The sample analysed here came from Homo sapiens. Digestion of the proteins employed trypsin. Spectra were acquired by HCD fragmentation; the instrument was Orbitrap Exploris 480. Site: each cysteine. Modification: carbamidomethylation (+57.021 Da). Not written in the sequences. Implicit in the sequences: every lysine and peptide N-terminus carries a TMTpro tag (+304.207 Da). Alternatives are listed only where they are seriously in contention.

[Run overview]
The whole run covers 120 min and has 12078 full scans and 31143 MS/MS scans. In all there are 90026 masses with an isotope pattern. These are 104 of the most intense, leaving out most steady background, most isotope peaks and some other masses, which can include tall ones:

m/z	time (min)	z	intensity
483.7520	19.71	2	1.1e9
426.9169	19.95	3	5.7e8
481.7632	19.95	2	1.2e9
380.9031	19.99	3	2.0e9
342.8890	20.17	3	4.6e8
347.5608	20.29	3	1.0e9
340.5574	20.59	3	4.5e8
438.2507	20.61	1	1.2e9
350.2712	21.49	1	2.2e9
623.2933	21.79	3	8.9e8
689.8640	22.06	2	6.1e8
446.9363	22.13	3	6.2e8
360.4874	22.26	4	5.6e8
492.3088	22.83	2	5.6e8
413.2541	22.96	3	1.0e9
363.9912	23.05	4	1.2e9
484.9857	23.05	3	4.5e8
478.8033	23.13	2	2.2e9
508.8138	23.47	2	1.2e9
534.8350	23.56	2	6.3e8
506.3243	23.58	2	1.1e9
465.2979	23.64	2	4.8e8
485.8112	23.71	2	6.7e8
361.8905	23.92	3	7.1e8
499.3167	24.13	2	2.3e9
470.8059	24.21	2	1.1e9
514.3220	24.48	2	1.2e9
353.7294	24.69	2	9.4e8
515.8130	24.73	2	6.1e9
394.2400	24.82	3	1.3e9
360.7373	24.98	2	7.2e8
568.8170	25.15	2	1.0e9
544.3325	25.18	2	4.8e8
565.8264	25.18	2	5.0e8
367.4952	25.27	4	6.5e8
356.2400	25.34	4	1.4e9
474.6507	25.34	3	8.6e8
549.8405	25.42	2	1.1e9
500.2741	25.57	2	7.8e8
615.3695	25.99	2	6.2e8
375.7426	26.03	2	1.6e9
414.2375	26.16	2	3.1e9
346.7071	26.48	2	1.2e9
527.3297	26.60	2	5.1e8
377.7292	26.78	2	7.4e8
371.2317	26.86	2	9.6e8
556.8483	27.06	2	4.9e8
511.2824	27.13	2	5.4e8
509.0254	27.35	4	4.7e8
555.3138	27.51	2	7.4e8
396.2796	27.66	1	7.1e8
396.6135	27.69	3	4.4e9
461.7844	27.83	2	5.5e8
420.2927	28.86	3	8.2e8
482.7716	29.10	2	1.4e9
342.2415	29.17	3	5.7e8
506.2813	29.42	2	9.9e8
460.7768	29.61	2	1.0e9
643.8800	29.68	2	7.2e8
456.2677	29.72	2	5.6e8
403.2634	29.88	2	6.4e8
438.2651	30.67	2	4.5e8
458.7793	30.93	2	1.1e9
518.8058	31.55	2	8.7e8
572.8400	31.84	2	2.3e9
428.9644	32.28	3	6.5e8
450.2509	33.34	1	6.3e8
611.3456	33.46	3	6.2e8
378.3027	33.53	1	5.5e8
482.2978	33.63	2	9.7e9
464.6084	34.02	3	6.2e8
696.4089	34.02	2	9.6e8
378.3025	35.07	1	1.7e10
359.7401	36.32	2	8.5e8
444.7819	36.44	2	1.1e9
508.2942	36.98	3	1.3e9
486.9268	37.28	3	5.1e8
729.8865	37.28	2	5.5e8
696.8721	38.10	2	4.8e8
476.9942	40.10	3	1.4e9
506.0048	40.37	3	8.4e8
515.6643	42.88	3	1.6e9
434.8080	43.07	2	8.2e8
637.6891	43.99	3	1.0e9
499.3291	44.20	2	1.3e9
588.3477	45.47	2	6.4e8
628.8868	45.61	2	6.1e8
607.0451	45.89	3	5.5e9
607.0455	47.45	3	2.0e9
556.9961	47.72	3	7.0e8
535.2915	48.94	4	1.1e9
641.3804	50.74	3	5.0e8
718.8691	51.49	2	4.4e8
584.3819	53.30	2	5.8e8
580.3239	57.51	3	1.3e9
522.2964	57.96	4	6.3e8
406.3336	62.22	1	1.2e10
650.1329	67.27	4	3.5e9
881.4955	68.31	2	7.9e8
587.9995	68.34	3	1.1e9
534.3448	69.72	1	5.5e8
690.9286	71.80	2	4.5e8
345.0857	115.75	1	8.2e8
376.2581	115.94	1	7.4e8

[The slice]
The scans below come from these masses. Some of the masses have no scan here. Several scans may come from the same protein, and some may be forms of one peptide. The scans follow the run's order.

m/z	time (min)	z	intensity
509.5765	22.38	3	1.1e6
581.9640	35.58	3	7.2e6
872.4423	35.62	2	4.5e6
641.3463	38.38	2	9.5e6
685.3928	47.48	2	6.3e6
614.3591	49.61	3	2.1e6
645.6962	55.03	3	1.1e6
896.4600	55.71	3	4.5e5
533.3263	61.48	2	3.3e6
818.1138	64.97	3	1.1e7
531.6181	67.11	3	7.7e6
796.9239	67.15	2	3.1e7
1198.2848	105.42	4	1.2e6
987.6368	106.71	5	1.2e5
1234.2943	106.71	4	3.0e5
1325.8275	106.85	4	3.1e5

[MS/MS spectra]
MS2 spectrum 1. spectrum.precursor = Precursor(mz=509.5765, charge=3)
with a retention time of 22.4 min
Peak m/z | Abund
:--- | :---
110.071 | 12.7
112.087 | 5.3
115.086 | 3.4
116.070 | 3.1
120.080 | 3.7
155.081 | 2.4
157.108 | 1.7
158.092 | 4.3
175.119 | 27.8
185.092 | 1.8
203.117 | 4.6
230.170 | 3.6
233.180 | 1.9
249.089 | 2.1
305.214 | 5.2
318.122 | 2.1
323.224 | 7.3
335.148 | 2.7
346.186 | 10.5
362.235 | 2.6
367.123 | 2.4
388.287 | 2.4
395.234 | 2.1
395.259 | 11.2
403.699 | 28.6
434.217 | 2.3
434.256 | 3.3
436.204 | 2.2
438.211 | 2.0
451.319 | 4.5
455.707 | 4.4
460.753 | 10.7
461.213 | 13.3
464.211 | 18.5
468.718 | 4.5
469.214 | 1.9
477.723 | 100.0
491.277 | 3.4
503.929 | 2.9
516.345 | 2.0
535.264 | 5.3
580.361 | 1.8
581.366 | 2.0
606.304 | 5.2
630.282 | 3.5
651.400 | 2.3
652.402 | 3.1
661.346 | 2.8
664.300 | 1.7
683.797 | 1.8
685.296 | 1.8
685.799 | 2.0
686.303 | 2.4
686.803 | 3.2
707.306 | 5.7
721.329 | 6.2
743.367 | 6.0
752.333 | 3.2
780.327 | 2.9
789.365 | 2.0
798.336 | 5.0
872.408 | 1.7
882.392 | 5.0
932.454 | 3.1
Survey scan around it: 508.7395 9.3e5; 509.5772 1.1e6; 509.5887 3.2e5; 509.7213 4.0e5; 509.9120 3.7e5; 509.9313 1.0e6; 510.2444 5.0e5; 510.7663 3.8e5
Plausible peptides:
* EGDDDRTVCR, 0.99
Source protein: Clusterin (CLU, P10909)
Annotated peaks: 403.699 y6 2+; 175.119 y1; 461.213 y7 2+; 346.186 y5 2+; 721.329 b4; 112.087 imm. R-NH3; 535.264 y4; 305.214 intact tag; 606.304 b3; 158.092 y1-NH3; 491.277 b2; 434.256 b1; 335.148 y2; 434.217 y3; 318.122 y2-NH3; 789.365 y6-NH3; 157.108 y1-H2O

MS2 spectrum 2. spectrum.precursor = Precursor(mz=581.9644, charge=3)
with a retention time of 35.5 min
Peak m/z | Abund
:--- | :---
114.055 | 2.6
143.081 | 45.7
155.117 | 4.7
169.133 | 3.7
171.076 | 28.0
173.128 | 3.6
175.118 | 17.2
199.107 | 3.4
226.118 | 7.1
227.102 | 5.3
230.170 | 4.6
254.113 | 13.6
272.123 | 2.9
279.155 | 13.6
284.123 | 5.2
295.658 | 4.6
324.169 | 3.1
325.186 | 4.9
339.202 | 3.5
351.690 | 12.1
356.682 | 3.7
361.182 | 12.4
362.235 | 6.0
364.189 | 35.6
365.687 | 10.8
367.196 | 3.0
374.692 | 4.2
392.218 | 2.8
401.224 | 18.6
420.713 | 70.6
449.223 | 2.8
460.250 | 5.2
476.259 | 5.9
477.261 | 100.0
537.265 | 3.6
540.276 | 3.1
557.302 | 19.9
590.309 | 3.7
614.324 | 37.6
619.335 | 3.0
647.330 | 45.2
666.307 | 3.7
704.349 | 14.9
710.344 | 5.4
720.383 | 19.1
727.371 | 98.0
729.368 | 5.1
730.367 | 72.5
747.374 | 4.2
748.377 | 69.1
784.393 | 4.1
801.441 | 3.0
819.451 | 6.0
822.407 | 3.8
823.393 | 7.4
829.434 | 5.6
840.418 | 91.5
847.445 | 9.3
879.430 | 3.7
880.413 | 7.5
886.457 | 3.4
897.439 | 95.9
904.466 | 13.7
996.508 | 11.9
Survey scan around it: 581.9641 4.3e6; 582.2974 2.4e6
Plausible peptides:
* GDP[+15.9949]GTVGP[+15.9949]P[+15.9949]GPVGER, 0.90
Source protein: Collagen alpha-2(V) chain (COL5A2, P05997)
Annotated peaks: 477.261 b2; 727.371 y7; 897.439 y9; 840.418 y8; 730.367 b5-H2O; 420.713 y8 2+; 748.377 b5; 143.081 int. P[+15.9949]G-CO; 647.330 b4; 614.324 y6; 364.189 y7 2+; 171.076 int. P[+15.9949]G; 557.302 y5; 720.383 a5; 175.118 y1; 904.466 b7; 254.113 int. P[+15.9949]GT-H2O; 279.155 y5 2+; 361.182 y3; 996.508 y10; 847.445 b6; 880.413 y9-NH3; 823.393 y8-NH3; 362.235 b1; 819.451 a6; 829.434 b6-H2O; 710.344 y7-NH3; 227.102 int. P[+15.9949]P[+15.9949]; 284.123 int. GP[+15.9949]P[+15.9949]; 460.250 y4; 822.407 y8-H2O; 590.309 b3; 879.430 y9-H2O; 537.265 int. P[+15.9949]P[+15.9949]GPVG; 199.107 int. P[+15.9949]P[+15.9949]-CO; 886.457 b7-H2O; 540.276 y5-NH3; 619.335 a4; 367.196 int. P[+15.9949]GPV; 272.123 int. P[+15.9949]GT; 449.223 y9 2+

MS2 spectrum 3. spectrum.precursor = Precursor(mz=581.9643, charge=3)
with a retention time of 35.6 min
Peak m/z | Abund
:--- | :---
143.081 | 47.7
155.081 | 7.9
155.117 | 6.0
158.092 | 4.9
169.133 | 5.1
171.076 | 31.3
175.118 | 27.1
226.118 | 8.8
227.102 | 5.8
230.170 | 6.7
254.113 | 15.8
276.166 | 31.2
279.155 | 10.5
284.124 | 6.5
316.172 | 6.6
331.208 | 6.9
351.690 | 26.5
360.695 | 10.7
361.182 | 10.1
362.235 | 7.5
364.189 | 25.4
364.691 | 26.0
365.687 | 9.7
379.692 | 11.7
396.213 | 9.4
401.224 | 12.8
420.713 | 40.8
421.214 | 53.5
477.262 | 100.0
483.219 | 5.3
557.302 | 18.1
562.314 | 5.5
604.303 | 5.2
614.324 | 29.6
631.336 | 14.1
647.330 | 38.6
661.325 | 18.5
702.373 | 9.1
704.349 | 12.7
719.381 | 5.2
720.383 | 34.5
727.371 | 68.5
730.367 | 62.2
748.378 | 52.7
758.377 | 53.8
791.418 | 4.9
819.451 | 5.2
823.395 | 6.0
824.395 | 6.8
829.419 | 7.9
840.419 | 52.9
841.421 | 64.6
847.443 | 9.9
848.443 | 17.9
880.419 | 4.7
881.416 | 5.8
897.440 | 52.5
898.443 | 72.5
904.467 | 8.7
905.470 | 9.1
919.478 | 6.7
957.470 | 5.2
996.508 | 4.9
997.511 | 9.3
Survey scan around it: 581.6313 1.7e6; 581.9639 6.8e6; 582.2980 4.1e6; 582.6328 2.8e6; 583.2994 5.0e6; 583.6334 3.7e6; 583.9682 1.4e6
Same precursor as scan 2 and at about the same time. The peaks in common include that scan's y5 2+, y6, y7, y7 2+, y8, y8 2+, y9 and y10.
Plausible peptides:
* GDP[+15.9949]GTVGP[+15.9949]P[+15.9949]GPVGER, 0.65
* anything else, 0.35
Source protein: Collagen alpha-2(V) chain (COL5A2, P05997), if the peptide is right
Annotated peaks: 477.262 b2; 727.371 y7; 730.367 b5-H2O; 840.419 y8; 748.378 b5; 897.440 y9; 143.081 int. P[+15.9949]G-CO; 420.713 y8 2+; 647.330 b4; 720.383 a5; 171.076 int. P[+15.9949]G; 614.324 y6; 175.118 y1; 364.189 y7 2+; 557.302 y5; 279.155 y5 2+; 361.182 y3; 847.443 b6; 905.470 b7 iso1; 904.467 b7; 155.081 int. GP; 362.235 b1; 284.124 int. GP[+15.9949]P[+15.9949]; 823.395 y8-NH3; 227.102 int. P[+15.9949]P[+15.9949]; 562.314 a3; 819.451 a6; 996.508 y10; 158.092 y1-NH3; 880.419 y9-NH3

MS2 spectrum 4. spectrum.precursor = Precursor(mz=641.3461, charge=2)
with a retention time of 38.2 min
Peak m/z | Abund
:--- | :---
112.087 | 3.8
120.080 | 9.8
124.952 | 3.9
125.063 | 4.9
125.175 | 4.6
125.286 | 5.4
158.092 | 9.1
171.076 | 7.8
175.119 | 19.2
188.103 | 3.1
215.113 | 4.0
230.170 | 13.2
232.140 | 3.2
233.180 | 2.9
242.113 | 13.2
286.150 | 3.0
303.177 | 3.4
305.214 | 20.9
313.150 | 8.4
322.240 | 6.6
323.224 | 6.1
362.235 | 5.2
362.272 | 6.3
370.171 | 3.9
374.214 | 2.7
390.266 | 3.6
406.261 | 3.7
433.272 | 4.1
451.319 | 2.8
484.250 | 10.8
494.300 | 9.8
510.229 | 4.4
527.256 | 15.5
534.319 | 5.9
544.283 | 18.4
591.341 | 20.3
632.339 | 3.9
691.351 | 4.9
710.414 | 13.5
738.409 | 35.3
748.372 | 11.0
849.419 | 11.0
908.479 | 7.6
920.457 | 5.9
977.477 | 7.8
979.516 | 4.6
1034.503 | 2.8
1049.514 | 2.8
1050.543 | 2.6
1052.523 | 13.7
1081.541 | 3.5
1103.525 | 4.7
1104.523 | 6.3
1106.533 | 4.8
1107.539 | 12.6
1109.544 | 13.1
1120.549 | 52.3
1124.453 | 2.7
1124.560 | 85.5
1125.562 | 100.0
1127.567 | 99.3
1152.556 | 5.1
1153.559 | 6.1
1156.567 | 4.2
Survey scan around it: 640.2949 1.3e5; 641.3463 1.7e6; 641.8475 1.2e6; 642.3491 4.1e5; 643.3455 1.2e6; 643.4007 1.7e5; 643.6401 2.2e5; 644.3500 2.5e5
Plausible peptides:
* GATGFPGSAGR, 0.99
Source protein: Collagen alpha-2(V) chain (COL5A2, P05997)
Annotated peaks: 738.409 b5; 305.214 intact tag; 591.341 b4; 175.119 y1; 544.283 y6; 527.256 y6-NH3; 710.414 a5; 242.113 int. PGS; 748.372 y8; 849.419 y9; 120.080 imm. F; 158.092 y1-NH3; 313.150 int. PGSA; 920.457 y10; 534.319 b3; 362.235 b1; 691.351 y7; 979.516 b8; 433.272 b2; 215.113 y2-NH3; 370.171 int. PGSAG; 632.339 parent-H2O 2+; 112.087 imm. R-NH3; 303.177 y3; 232.140 y2; 286.150 y3-NH3; 1050.543 b9

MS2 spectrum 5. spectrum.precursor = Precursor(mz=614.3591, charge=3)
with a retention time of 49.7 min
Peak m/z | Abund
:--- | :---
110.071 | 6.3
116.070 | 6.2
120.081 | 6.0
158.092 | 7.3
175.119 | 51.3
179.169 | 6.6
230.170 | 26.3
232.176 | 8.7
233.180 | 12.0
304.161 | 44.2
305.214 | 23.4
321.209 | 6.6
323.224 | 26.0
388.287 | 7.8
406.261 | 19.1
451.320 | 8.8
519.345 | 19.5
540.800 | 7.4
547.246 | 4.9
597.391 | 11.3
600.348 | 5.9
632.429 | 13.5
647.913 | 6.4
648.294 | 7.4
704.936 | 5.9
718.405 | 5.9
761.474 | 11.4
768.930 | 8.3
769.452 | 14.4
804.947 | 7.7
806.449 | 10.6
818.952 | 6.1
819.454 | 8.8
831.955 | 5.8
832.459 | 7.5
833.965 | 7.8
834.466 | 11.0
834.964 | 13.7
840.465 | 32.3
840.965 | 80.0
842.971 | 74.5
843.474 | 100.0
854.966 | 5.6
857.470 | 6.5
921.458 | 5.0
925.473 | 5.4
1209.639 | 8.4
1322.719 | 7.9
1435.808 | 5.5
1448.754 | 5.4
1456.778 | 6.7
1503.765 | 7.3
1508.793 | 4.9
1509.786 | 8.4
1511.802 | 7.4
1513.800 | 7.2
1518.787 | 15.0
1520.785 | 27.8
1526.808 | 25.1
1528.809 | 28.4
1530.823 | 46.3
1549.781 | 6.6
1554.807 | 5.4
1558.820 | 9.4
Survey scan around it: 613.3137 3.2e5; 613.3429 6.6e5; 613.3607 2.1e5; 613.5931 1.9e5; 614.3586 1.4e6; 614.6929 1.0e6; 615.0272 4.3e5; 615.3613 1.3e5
Plausible peptides:
* TLIEKTNEER, 0.99
Source protein: Clusterin (CLU, P10909)
Annotated peaks: 175.119 y1; 304.161 y2; 305.214 intact tag; 519.345 b2; 406.261 b1; 769.452 b8 2+; 632.429 b3; 761.474 b4; 597.391 b5 2+; 1209.639 y7; 1322.719 y8; 540.800 y6 2+; 648.294 y5; 158.092 y1-NH3; 647.913 b6 2+; 704.936 b7 2+; 718.405 y9 2+; 1435.808 y9; 547.246 y4

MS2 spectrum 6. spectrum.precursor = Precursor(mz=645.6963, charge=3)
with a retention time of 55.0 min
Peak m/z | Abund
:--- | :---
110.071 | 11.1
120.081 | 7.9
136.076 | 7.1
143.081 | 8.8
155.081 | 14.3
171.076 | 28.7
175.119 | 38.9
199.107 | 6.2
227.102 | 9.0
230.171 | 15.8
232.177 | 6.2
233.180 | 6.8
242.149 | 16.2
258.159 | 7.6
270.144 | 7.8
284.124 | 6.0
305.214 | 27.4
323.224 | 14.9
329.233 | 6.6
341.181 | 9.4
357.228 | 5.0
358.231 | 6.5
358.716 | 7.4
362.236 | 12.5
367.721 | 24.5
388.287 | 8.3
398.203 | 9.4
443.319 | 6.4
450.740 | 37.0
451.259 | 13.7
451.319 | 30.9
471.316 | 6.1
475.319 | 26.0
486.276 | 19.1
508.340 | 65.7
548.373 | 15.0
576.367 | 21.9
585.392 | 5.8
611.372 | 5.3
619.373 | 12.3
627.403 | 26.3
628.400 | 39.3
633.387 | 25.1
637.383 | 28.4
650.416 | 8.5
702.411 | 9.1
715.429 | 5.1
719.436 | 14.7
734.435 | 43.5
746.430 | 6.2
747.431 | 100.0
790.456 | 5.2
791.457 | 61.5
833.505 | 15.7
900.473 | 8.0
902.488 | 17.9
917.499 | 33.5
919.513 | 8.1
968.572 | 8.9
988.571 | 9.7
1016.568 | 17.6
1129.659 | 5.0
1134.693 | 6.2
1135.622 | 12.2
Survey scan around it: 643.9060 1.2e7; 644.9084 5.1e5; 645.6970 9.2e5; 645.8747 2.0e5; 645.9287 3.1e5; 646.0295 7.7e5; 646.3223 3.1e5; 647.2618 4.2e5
Plausible peptides:
* GLTGNP[+15.9949]GVQGPEGK, 0.75
* anything else, 0.25
Source protein: Collagen alpha-2(V) chain (COL5A2, P05997), if the peptide is right
Annotated peaks: 747.431 b5; 508.340 y2; 791.457 y5; 734.435 y4; 917.499 b7; 451.319 y1; 171.076 int. P[+15.9949]G; 637.383 y3; 305.214 intact tag; 475.319 b2; 633.387 b4; 367.721 y4 2+; 576.367 b3; 902.488 y6-NH3; 1016.568 b8; 548.373 a3; 719.436 a5; 155.081 int. GP; 451.259 y6-H2O 2+; 362.236 b1; 619.373 y3-H2O; 988.571 a8; 398.203 int. P[+15.9949]GVQ; 227.102 int. PE; 143.081 int. P[+15.9949]G-CO; 919.513 y6; 900.473 b7-NH3; 270.144 int. P[+15.9949]GV; 358.716 y4-H2O 2+; 199.107 int. PE-CO; 284.124 int. GPE

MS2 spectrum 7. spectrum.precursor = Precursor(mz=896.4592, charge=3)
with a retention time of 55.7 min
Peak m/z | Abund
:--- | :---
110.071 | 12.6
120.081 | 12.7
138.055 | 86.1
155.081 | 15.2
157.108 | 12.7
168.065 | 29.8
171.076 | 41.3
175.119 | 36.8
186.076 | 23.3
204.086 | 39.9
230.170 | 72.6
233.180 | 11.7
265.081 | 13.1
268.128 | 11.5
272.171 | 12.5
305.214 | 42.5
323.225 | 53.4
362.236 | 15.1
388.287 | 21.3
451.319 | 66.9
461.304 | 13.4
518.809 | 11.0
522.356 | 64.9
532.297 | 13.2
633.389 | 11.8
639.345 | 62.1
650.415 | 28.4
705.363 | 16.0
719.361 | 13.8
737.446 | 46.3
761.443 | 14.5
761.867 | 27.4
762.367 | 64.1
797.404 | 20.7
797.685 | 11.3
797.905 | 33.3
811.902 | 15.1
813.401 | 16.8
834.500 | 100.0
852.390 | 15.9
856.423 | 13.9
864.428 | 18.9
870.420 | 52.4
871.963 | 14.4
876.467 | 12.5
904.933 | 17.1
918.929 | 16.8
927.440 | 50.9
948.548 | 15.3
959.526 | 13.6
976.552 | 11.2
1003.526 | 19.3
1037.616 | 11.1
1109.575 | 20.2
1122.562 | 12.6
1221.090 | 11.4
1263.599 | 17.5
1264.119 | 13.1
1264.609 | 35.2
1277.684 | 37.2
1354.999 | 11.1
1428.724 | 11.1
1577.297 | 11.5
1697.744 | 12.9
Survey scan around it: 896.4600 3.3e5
Plausible peptides:
* CREILSVDCSTNNPSQAK, 0.99
Source protein: Clusterin (CLU, P10909)
Annotated peaks: 834.500 y5; 451.319 y1; 522.356 y2; 639.345 b8 2+; 870.420 b12 2+; 927.440 b13 2+; 737.446 y4; 305.214 intact tag; 1277.684 b8; 650.415 y3; 813.401 b11 2+; 918.929 b13-NH3 2+; 948.548 y6; 719.361 b9 2+; 959.526 b5-NH3; 532.297 b6 2+; 633.389 y3-NH3; 976.552 b5

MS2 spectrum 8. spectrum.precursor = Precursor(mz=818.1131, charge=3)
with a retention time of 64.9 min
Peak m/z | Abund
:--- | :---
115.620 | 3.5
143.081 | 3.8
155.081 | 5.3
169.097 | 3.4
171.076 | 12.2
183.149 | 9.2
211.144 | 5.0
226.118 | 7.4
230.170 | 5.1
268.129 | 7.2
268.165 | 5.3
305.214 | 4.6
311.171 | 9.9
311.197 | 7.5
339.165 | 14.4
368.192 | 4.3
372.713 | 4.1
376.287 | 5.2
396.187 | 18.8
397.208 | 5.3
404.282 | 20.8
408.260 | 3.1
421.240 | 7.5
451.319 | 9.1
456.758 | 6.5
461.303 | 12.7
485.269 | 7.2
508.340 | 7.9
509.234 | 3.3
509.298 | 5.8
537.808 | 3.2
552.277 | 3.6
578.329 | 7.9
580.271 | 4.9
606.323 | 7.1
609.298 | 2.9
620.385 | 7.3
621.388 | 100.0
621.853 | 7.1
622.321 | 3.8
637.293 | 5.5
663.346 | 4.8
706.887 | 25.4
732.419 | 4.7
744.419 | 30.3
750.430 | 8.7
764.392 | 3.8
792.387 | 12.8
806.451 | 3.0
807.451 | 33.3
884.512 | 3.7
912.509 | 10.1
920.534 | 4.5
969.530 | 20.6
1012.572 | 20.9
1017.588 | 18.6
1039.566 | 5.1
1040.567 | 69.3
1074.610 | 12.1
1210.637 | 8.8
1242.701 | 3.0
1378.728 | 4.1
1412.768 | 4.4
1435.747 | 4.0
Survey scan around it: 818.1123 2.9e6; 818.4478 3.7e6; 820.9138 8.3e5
Plausible peptides:
* VGP[+15.9949]P[+15.9949]GPAGAP[+15.9949]GPAGPLGEP[+15.9949]GK, 0.75
* anything else, 0.25
Source protein: Collagen alpha-2(V) chain (COL5A2, P05997), if the peptide is right
Annotated peaks: 621.388 y3; 1040.567 b9; 807.451 y5; 744.419 b5; 706.887 y12 2+; 1012.572 a9; 404.282 b1; 969.530 b8; 396.187 int. P[+15.9949]GPAG; 1017.588 y7; 339.165 int. P[+15.9949]GPA; 461.303 b2; 171.076 int. GP[+15.9949]; 1074.610 y8; 912.509 b7; 183.149 int. PL-CO; 451.319 y1; 1210.637 b11; 750.430 y4; 508.340 y2; 311.197 y3 2+; 226.118 int. GPA; 268.129 int. P[+15.9949]GP; 621.853 y10 2+; 509.298 y7 2+; 155.081 int. GP; 268.165 int. GPL; 397.208 int. PLGE; 376.287 a1; 211.144 int. PL; 732.419 y4-H2O; 305.214 intact tag; 920.534 y6; 1412.768 y12; 1378.728 b13; 1435.747 b14; 143.081 int. GP[+15.9949]-CO; 884.512 a7; 169.097 int. PA; 509.234 int. P[+15.9949]P[+15.9949]GPAG; 537.808 y8 2+; 1242.701 y10

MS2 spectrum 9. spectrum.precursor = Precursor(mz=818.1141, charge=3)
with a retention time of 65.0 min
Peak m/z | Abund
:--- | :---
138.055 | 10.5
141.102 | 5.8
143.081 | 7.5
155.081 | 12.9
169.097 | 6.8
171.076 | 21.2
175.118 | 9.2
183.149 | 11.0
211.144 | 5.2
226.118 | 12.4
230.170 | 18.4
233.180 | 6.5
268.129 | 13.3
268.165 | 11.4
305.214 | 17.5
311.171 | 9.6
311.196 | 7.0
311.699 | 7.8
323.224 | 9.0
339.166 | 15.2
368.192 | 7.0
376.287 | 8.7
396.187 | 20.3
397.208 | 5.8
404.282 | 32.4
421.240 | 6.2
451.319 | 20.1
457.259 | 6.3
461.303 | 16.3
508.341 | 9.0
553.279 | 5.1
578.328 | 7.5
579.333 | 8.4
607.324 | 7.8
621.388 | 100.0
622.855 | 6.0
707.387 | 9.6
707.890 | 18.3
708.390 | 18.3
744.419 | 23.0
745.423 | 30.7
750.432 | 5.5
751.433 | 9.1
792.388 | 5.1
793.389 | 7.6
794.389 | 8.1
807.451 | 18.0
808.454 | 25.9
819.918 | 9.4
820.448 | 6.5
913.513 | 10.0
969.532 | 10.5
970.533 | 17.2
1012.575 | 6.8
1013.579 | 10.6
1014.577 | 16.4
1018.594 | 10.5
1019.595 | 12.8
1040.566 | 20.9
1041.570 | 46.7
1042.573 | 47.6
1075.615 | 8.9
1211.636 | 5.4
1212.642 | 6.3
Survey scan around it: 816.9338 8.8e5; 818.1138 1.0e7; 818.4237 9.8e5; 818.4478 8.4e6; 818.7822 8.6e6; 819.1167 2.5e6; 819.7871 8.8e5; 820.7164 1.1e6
Plausible peptides:
* VGP[+15.9949]P[+15.9949]GPAGAP[+15.9949]GPAGPLGEP[+15.9949]GK, 0.65
* anything else, 0.35
Source protein: Collagen alpha-2(V) chain (COL5A2, P05997), if the peptide is right
Annotated peaks: 621.388 y3; 404.282 b1; 744.419 b5; 1040.566 b9; 396.187 int. P[+15.9949]GPAG; 451.319 y1; 807.451 y5; 305.214 intact tag; 461.303 b2; 339.166 int. P[+15.9949]GPA; 268.129 int. P[+15.9949]GP; 226.118 int. GPA; 268.165 int. GPL; 969.532 b8; 508.341 y2; 376.287 a1; 311.196 y3 2+; 1012.575 a9; 397.208 int. PLGE; 750.432 y4

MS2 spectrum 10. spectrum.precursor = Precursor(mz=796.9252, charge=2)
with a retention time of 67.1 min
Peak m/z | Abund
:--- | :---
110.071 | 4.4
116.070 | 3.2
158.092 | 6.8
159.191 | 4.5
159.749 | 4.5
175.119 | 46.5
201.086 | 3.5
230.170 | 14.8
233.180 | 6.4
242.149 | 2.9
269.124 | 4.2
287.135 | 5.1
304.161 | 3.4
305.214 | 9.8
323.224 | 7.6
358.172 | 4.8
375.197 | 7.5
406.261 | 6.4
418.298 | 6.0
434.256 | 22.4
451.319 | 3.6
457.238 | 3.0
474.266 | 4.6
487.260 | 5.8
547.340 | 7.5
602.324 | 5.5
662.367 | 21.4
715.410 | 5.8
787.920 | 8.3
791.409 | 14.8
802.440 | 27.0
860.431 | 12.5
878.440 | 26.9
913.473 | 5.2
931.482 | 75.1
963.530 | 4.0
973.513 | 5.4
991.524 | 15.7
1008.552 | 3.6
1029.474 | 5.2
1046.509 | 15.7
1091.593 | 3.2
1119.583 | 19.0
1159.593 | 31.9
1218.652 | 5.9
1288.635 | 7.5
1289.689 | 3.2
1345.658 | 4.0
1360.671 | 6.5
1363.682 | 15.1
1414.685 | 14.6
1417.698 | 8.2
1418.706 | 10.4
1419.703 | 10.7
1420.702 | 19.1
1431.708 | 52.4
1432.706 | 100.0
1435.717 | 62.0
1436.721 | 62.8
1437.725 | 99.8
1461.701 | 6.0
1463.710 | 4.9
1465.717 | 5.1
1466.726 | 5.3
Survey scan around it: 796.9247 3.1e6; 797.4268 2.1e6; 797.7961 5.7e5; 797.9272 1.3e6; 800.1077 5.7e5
Plausible peptides:
* ELDESLQVAER, 0.99
Source protein: Clusterin (CLU, P10909)
Annotated peaks: 931.482 y8; 175.119 y1; 1159.593 y10; 802.440 y7; 878.440 b5; 434.256 b1; 662.367 b3; 1119.583 b7; 1046.509 y9; 991.524 b6; 791.409 b4; 860.431 b5-H2O; 305.214 intact tag; 787.920 parent-H2O 2+; 375.197 y3; 547.340 b2; 158.092 y1-NH3; 406.261 a1; 1218.652 b8; 715.410 y6; 602.324 y5; 973.513 b6-H2O; 913.473 y8-H2O; 1029.474 y9-NH3; 287.135 y2-NH3; 358.172 y3-NH3; 474.266 y4; 963.530 a6; 201.086 int. AE; 304.161 y2; 1091.593 a7; 1289.689 b9; 457.238 y4-NH3; 242.149 int. LQ

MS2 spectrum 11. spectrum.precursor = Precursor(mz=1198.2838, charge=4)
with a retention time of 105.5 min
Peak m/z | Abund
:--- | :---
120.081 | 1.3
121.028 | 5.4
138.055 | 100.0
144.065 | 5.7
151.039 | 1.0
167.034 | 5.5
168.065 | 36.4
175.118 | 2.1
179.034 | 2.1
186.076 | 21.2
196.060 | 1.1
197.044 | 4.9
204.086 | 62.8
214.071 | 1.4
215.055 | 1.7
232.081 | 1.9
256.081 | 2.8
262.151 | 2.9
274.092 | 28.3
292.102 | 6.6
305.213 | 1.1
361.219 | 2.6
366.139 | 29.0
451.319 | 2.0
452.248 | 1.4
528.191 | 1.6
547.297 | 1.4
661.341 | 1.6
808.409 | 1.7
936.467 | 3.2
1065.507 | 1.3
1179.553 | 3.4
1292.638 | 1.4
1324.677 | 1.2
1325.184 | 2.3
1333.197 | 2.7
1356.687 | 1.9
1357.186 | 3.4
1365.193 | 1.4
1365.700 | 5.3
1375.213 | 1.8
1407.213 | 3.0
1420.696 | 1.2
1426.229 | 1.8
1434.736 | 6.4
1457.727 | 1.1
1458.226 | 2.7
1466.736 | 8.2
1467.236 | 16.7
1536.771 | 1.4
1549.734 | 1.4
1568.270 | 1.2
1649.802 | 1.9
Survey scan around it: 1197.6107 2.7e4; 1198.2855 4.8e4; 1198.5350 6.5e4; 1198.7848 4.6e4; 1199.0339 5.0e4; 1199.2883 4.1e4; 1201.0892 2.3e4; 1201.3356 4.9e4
Plausible peptides:
* M[+15.9949]LNTSSLLEQLNEQFNWVSR carrying about 2061 Da of N-glycan of unsettled composition, 0.90
Source protein: Clusterin (CLU, P10909)
Annotated peaks: 138.055 oxonium HexNAc fragment; 204.086 oxonium HexNAc; 168.065 oxonium HexNAc-2H2O; 366.139 oxonium HexHexNAc; 186.076 oxonium HexNAc-H2O; 1467.236 Y1 2+ iso1; 1466.736 Y1 2+; 144.065 oxonium HexNAc fragment; 1179.553 y9; 936.467 y7; 262.151 y2; 361.219 y3; 175.118 y1; 808.409 y6; 528.191 oxonium Hex2HexNAc; 661.341 y5; 1365.193 Y0 2+; 1549.734 y12; 1292.638 y10; 547.297 y4; 452.248 b1; 1065.507 y8; 120.081 imm. F; 1568.270 Y2 2+; 1420.696 y11; 305.213 intact tag

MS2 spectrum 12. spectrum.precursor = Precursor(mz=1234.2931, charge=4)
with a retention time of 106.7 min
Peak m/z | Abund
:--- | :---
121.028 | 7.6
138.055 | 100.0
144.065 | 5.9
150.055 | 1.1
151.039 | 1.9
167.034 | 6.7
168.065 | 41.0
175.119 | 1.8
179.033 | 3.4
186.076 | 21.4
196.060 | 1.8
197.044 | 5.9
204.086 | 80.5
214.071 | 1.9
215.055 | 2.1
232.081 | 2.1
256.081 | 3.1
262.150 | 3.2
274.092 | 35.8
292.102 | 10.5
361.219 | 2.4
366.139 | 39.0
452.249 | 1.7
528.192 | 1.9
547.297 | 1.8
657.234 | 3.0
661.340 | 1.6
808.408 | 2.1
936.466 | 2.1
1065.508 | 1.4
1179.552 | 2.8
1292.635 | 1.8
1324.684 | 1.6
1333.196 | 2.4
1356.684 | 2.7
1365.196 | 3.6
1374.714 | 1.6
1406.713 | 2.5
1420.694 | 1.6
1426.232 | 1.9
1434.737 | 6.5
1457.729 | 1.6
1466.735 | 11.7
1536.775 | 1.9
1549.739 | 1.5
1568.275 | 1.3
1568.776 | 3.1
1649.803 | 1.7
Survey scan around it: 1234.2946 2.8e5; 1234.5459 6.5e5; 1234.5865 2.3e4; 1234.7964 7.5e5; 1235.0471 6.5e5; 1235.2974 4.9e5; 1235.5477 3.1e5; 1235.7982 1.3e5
Plausible peptides:
* M[+15.9949]LN[+2204.7724]TSSLLEQLNEQFNWVSR, 0.90
Source protein: Clusterin (CLU, P10909)
Annotated peaks: 138.055 oxonium HexNAc fragment; 204.086 oxonium HexNAc; 168.065 oxonium HexNAc-2H2O; 366.139 oxonium HexHexNAc; 274.092 oxonium NeuAc-H2O; 186.076 oxonium HexNAc-H2O; 1466.735 Y1 2+; 292.102 oxonium NeuAc; 144.065 oxonium HexNAc fragment; 1365.196 Y0 2+; 262.150 y2; 1568.776 Y2 2+ iso1; 657.234 oxonium HexHexNAcNeuAc; 1179.552 y9; 361.219 y3; 936.466 y7; 808.408 y6; 528.192 oxonium Hex2HexNAc; 175.119 y1; 547.297 y4; 1292.635 y10; 452.249 b1; 1420.694 y11; 661.340 y5; 1549.739 y12; 1065.508 y8; 1568.275 Y2 2+

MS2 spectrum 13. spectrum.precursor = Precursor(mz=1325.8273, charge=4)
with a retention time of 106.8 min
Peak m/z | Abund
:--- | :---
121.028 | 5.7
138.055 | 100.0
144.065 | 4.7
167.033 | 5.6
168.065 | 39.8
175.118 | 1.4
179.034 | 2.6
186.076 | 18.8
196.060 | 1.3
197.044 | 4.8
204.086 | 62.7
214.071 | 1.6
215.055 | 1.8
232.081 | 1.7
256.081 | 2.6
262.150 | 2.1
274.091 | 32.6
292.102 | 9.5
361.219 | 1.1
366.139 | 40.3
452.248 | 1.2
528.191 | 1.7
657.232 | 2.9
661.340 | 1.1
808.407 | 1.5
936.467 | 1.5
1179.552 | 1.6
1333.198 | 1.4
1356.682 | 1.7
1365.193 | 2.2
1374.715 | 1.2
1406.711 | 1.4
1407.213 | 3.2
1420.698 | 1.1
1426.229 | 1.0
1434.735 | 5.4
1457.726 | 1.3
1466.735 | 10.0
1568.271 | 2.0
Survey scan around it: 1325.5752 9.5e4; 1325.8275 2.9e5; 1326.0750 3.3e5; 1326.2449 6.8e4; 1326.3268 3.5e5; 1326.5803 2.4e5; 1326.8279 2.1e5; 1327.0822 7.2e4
Plausible peptides:
* M[+15.9949]LN[+2569.9046]TSSLLEQLNEQFNWVSR picked at isotope +1, 0.90
Source protein: Clusterin (CLU, P10909)
Annotated peaks: 138.055 oxonium HexNAc fragment; 204.086 oxonium HexNAc; 366.139 oxonium HexHexNAc; 168.065 oxonium HexNAc-2H2O; 274.091 oxonium NeuAc-H2O; 186.076 oxonium HexNAc-H2O; 1466.735 Y1 2+; 292.102 oxonium NeuAc; 144.065 oxonium HexNAc fragment; 657.232 oxonium HexHexNAcNeuAc; 1365.193 Y0 2+; 262.150 y2; 1568.271 Y2 2+; 528.191 oxonium Hex2HexNAc; 1179.552 y9; 808.407 y6; 936.467 y7; 175.118 y1; 452.248 b1; 661.340 y5; 361.219 y3; 1420.698 y11

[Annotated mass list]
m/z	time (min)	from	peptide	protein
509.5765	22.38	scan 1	EGDDDRTVCR	CLU
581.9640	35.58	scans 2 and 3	GDP[+15.9949]GTVGP[+15.9949]P[+15.9949]GPVGER	COL5A2
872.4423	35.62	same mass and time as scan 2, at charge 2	GDP[+15.9949]GTVGP[+15.9949]P[+15.9949]GPVGER	COL5A2
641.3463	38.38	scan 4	GATGFPGSAGR	COL5A2
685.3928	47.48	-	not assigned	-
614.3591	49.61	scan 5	TLIEKTNEER	CLU
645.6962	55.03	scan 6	GLTGNP[+15.9949]GVQGPEGK (uncertain)	COL5A2, if the peptide is right
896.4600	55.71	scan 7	CREILSVDCSTNNPSQAK	CLU
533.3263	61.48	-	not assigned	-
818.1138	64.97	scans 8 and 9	VGP[+15.9949]P[+15.9949]GPAGAP[+15.9949]GPAGPLGEP[+15.9949]GK (uncertain)	COL5A2, if the peptide is right
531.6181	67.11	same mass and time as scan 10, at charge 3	ELDESLQVAER	CLU
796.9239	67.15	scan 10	ELDESLQVAER	CLU
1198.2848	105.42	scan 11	M[+15.9949]LNTSSLLEQLNEQFNWVSR carrying about 2061 Da of N-glycan of unsettled composition	CLU
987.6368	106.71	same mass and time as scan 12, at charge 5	M[+15.9949]LN[+2204.7724]TSSLLEQLNEQFNWVSR	CLU
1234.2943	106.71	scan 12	M[+15.9949]LN[+2204.7724]TSSLLEQLNEQFNWVSR	CLU
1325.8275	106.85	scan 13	M[+15.9949]LN[+2569.9046]TSSLLEQLNEQFNWVSR picked at isotope +1	CLU

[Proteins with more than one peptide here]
- Scans 1, 5, 7, 10, 11, 12 and 13: 5 peptides of Clusterin (CLU, P10909). These scans cover residues 58-67, 277-286, 305-322, 326-336 and 352-371 of its 449 residues.
- Scans 2 and 4: 2 peptides of Collagen alpha-2(V) chain (COL5A2, P05997). These scans cover residues 507-521 and 906-916 of its 1499 residues. Scans 3, 6, 8 and 9 may belong here too.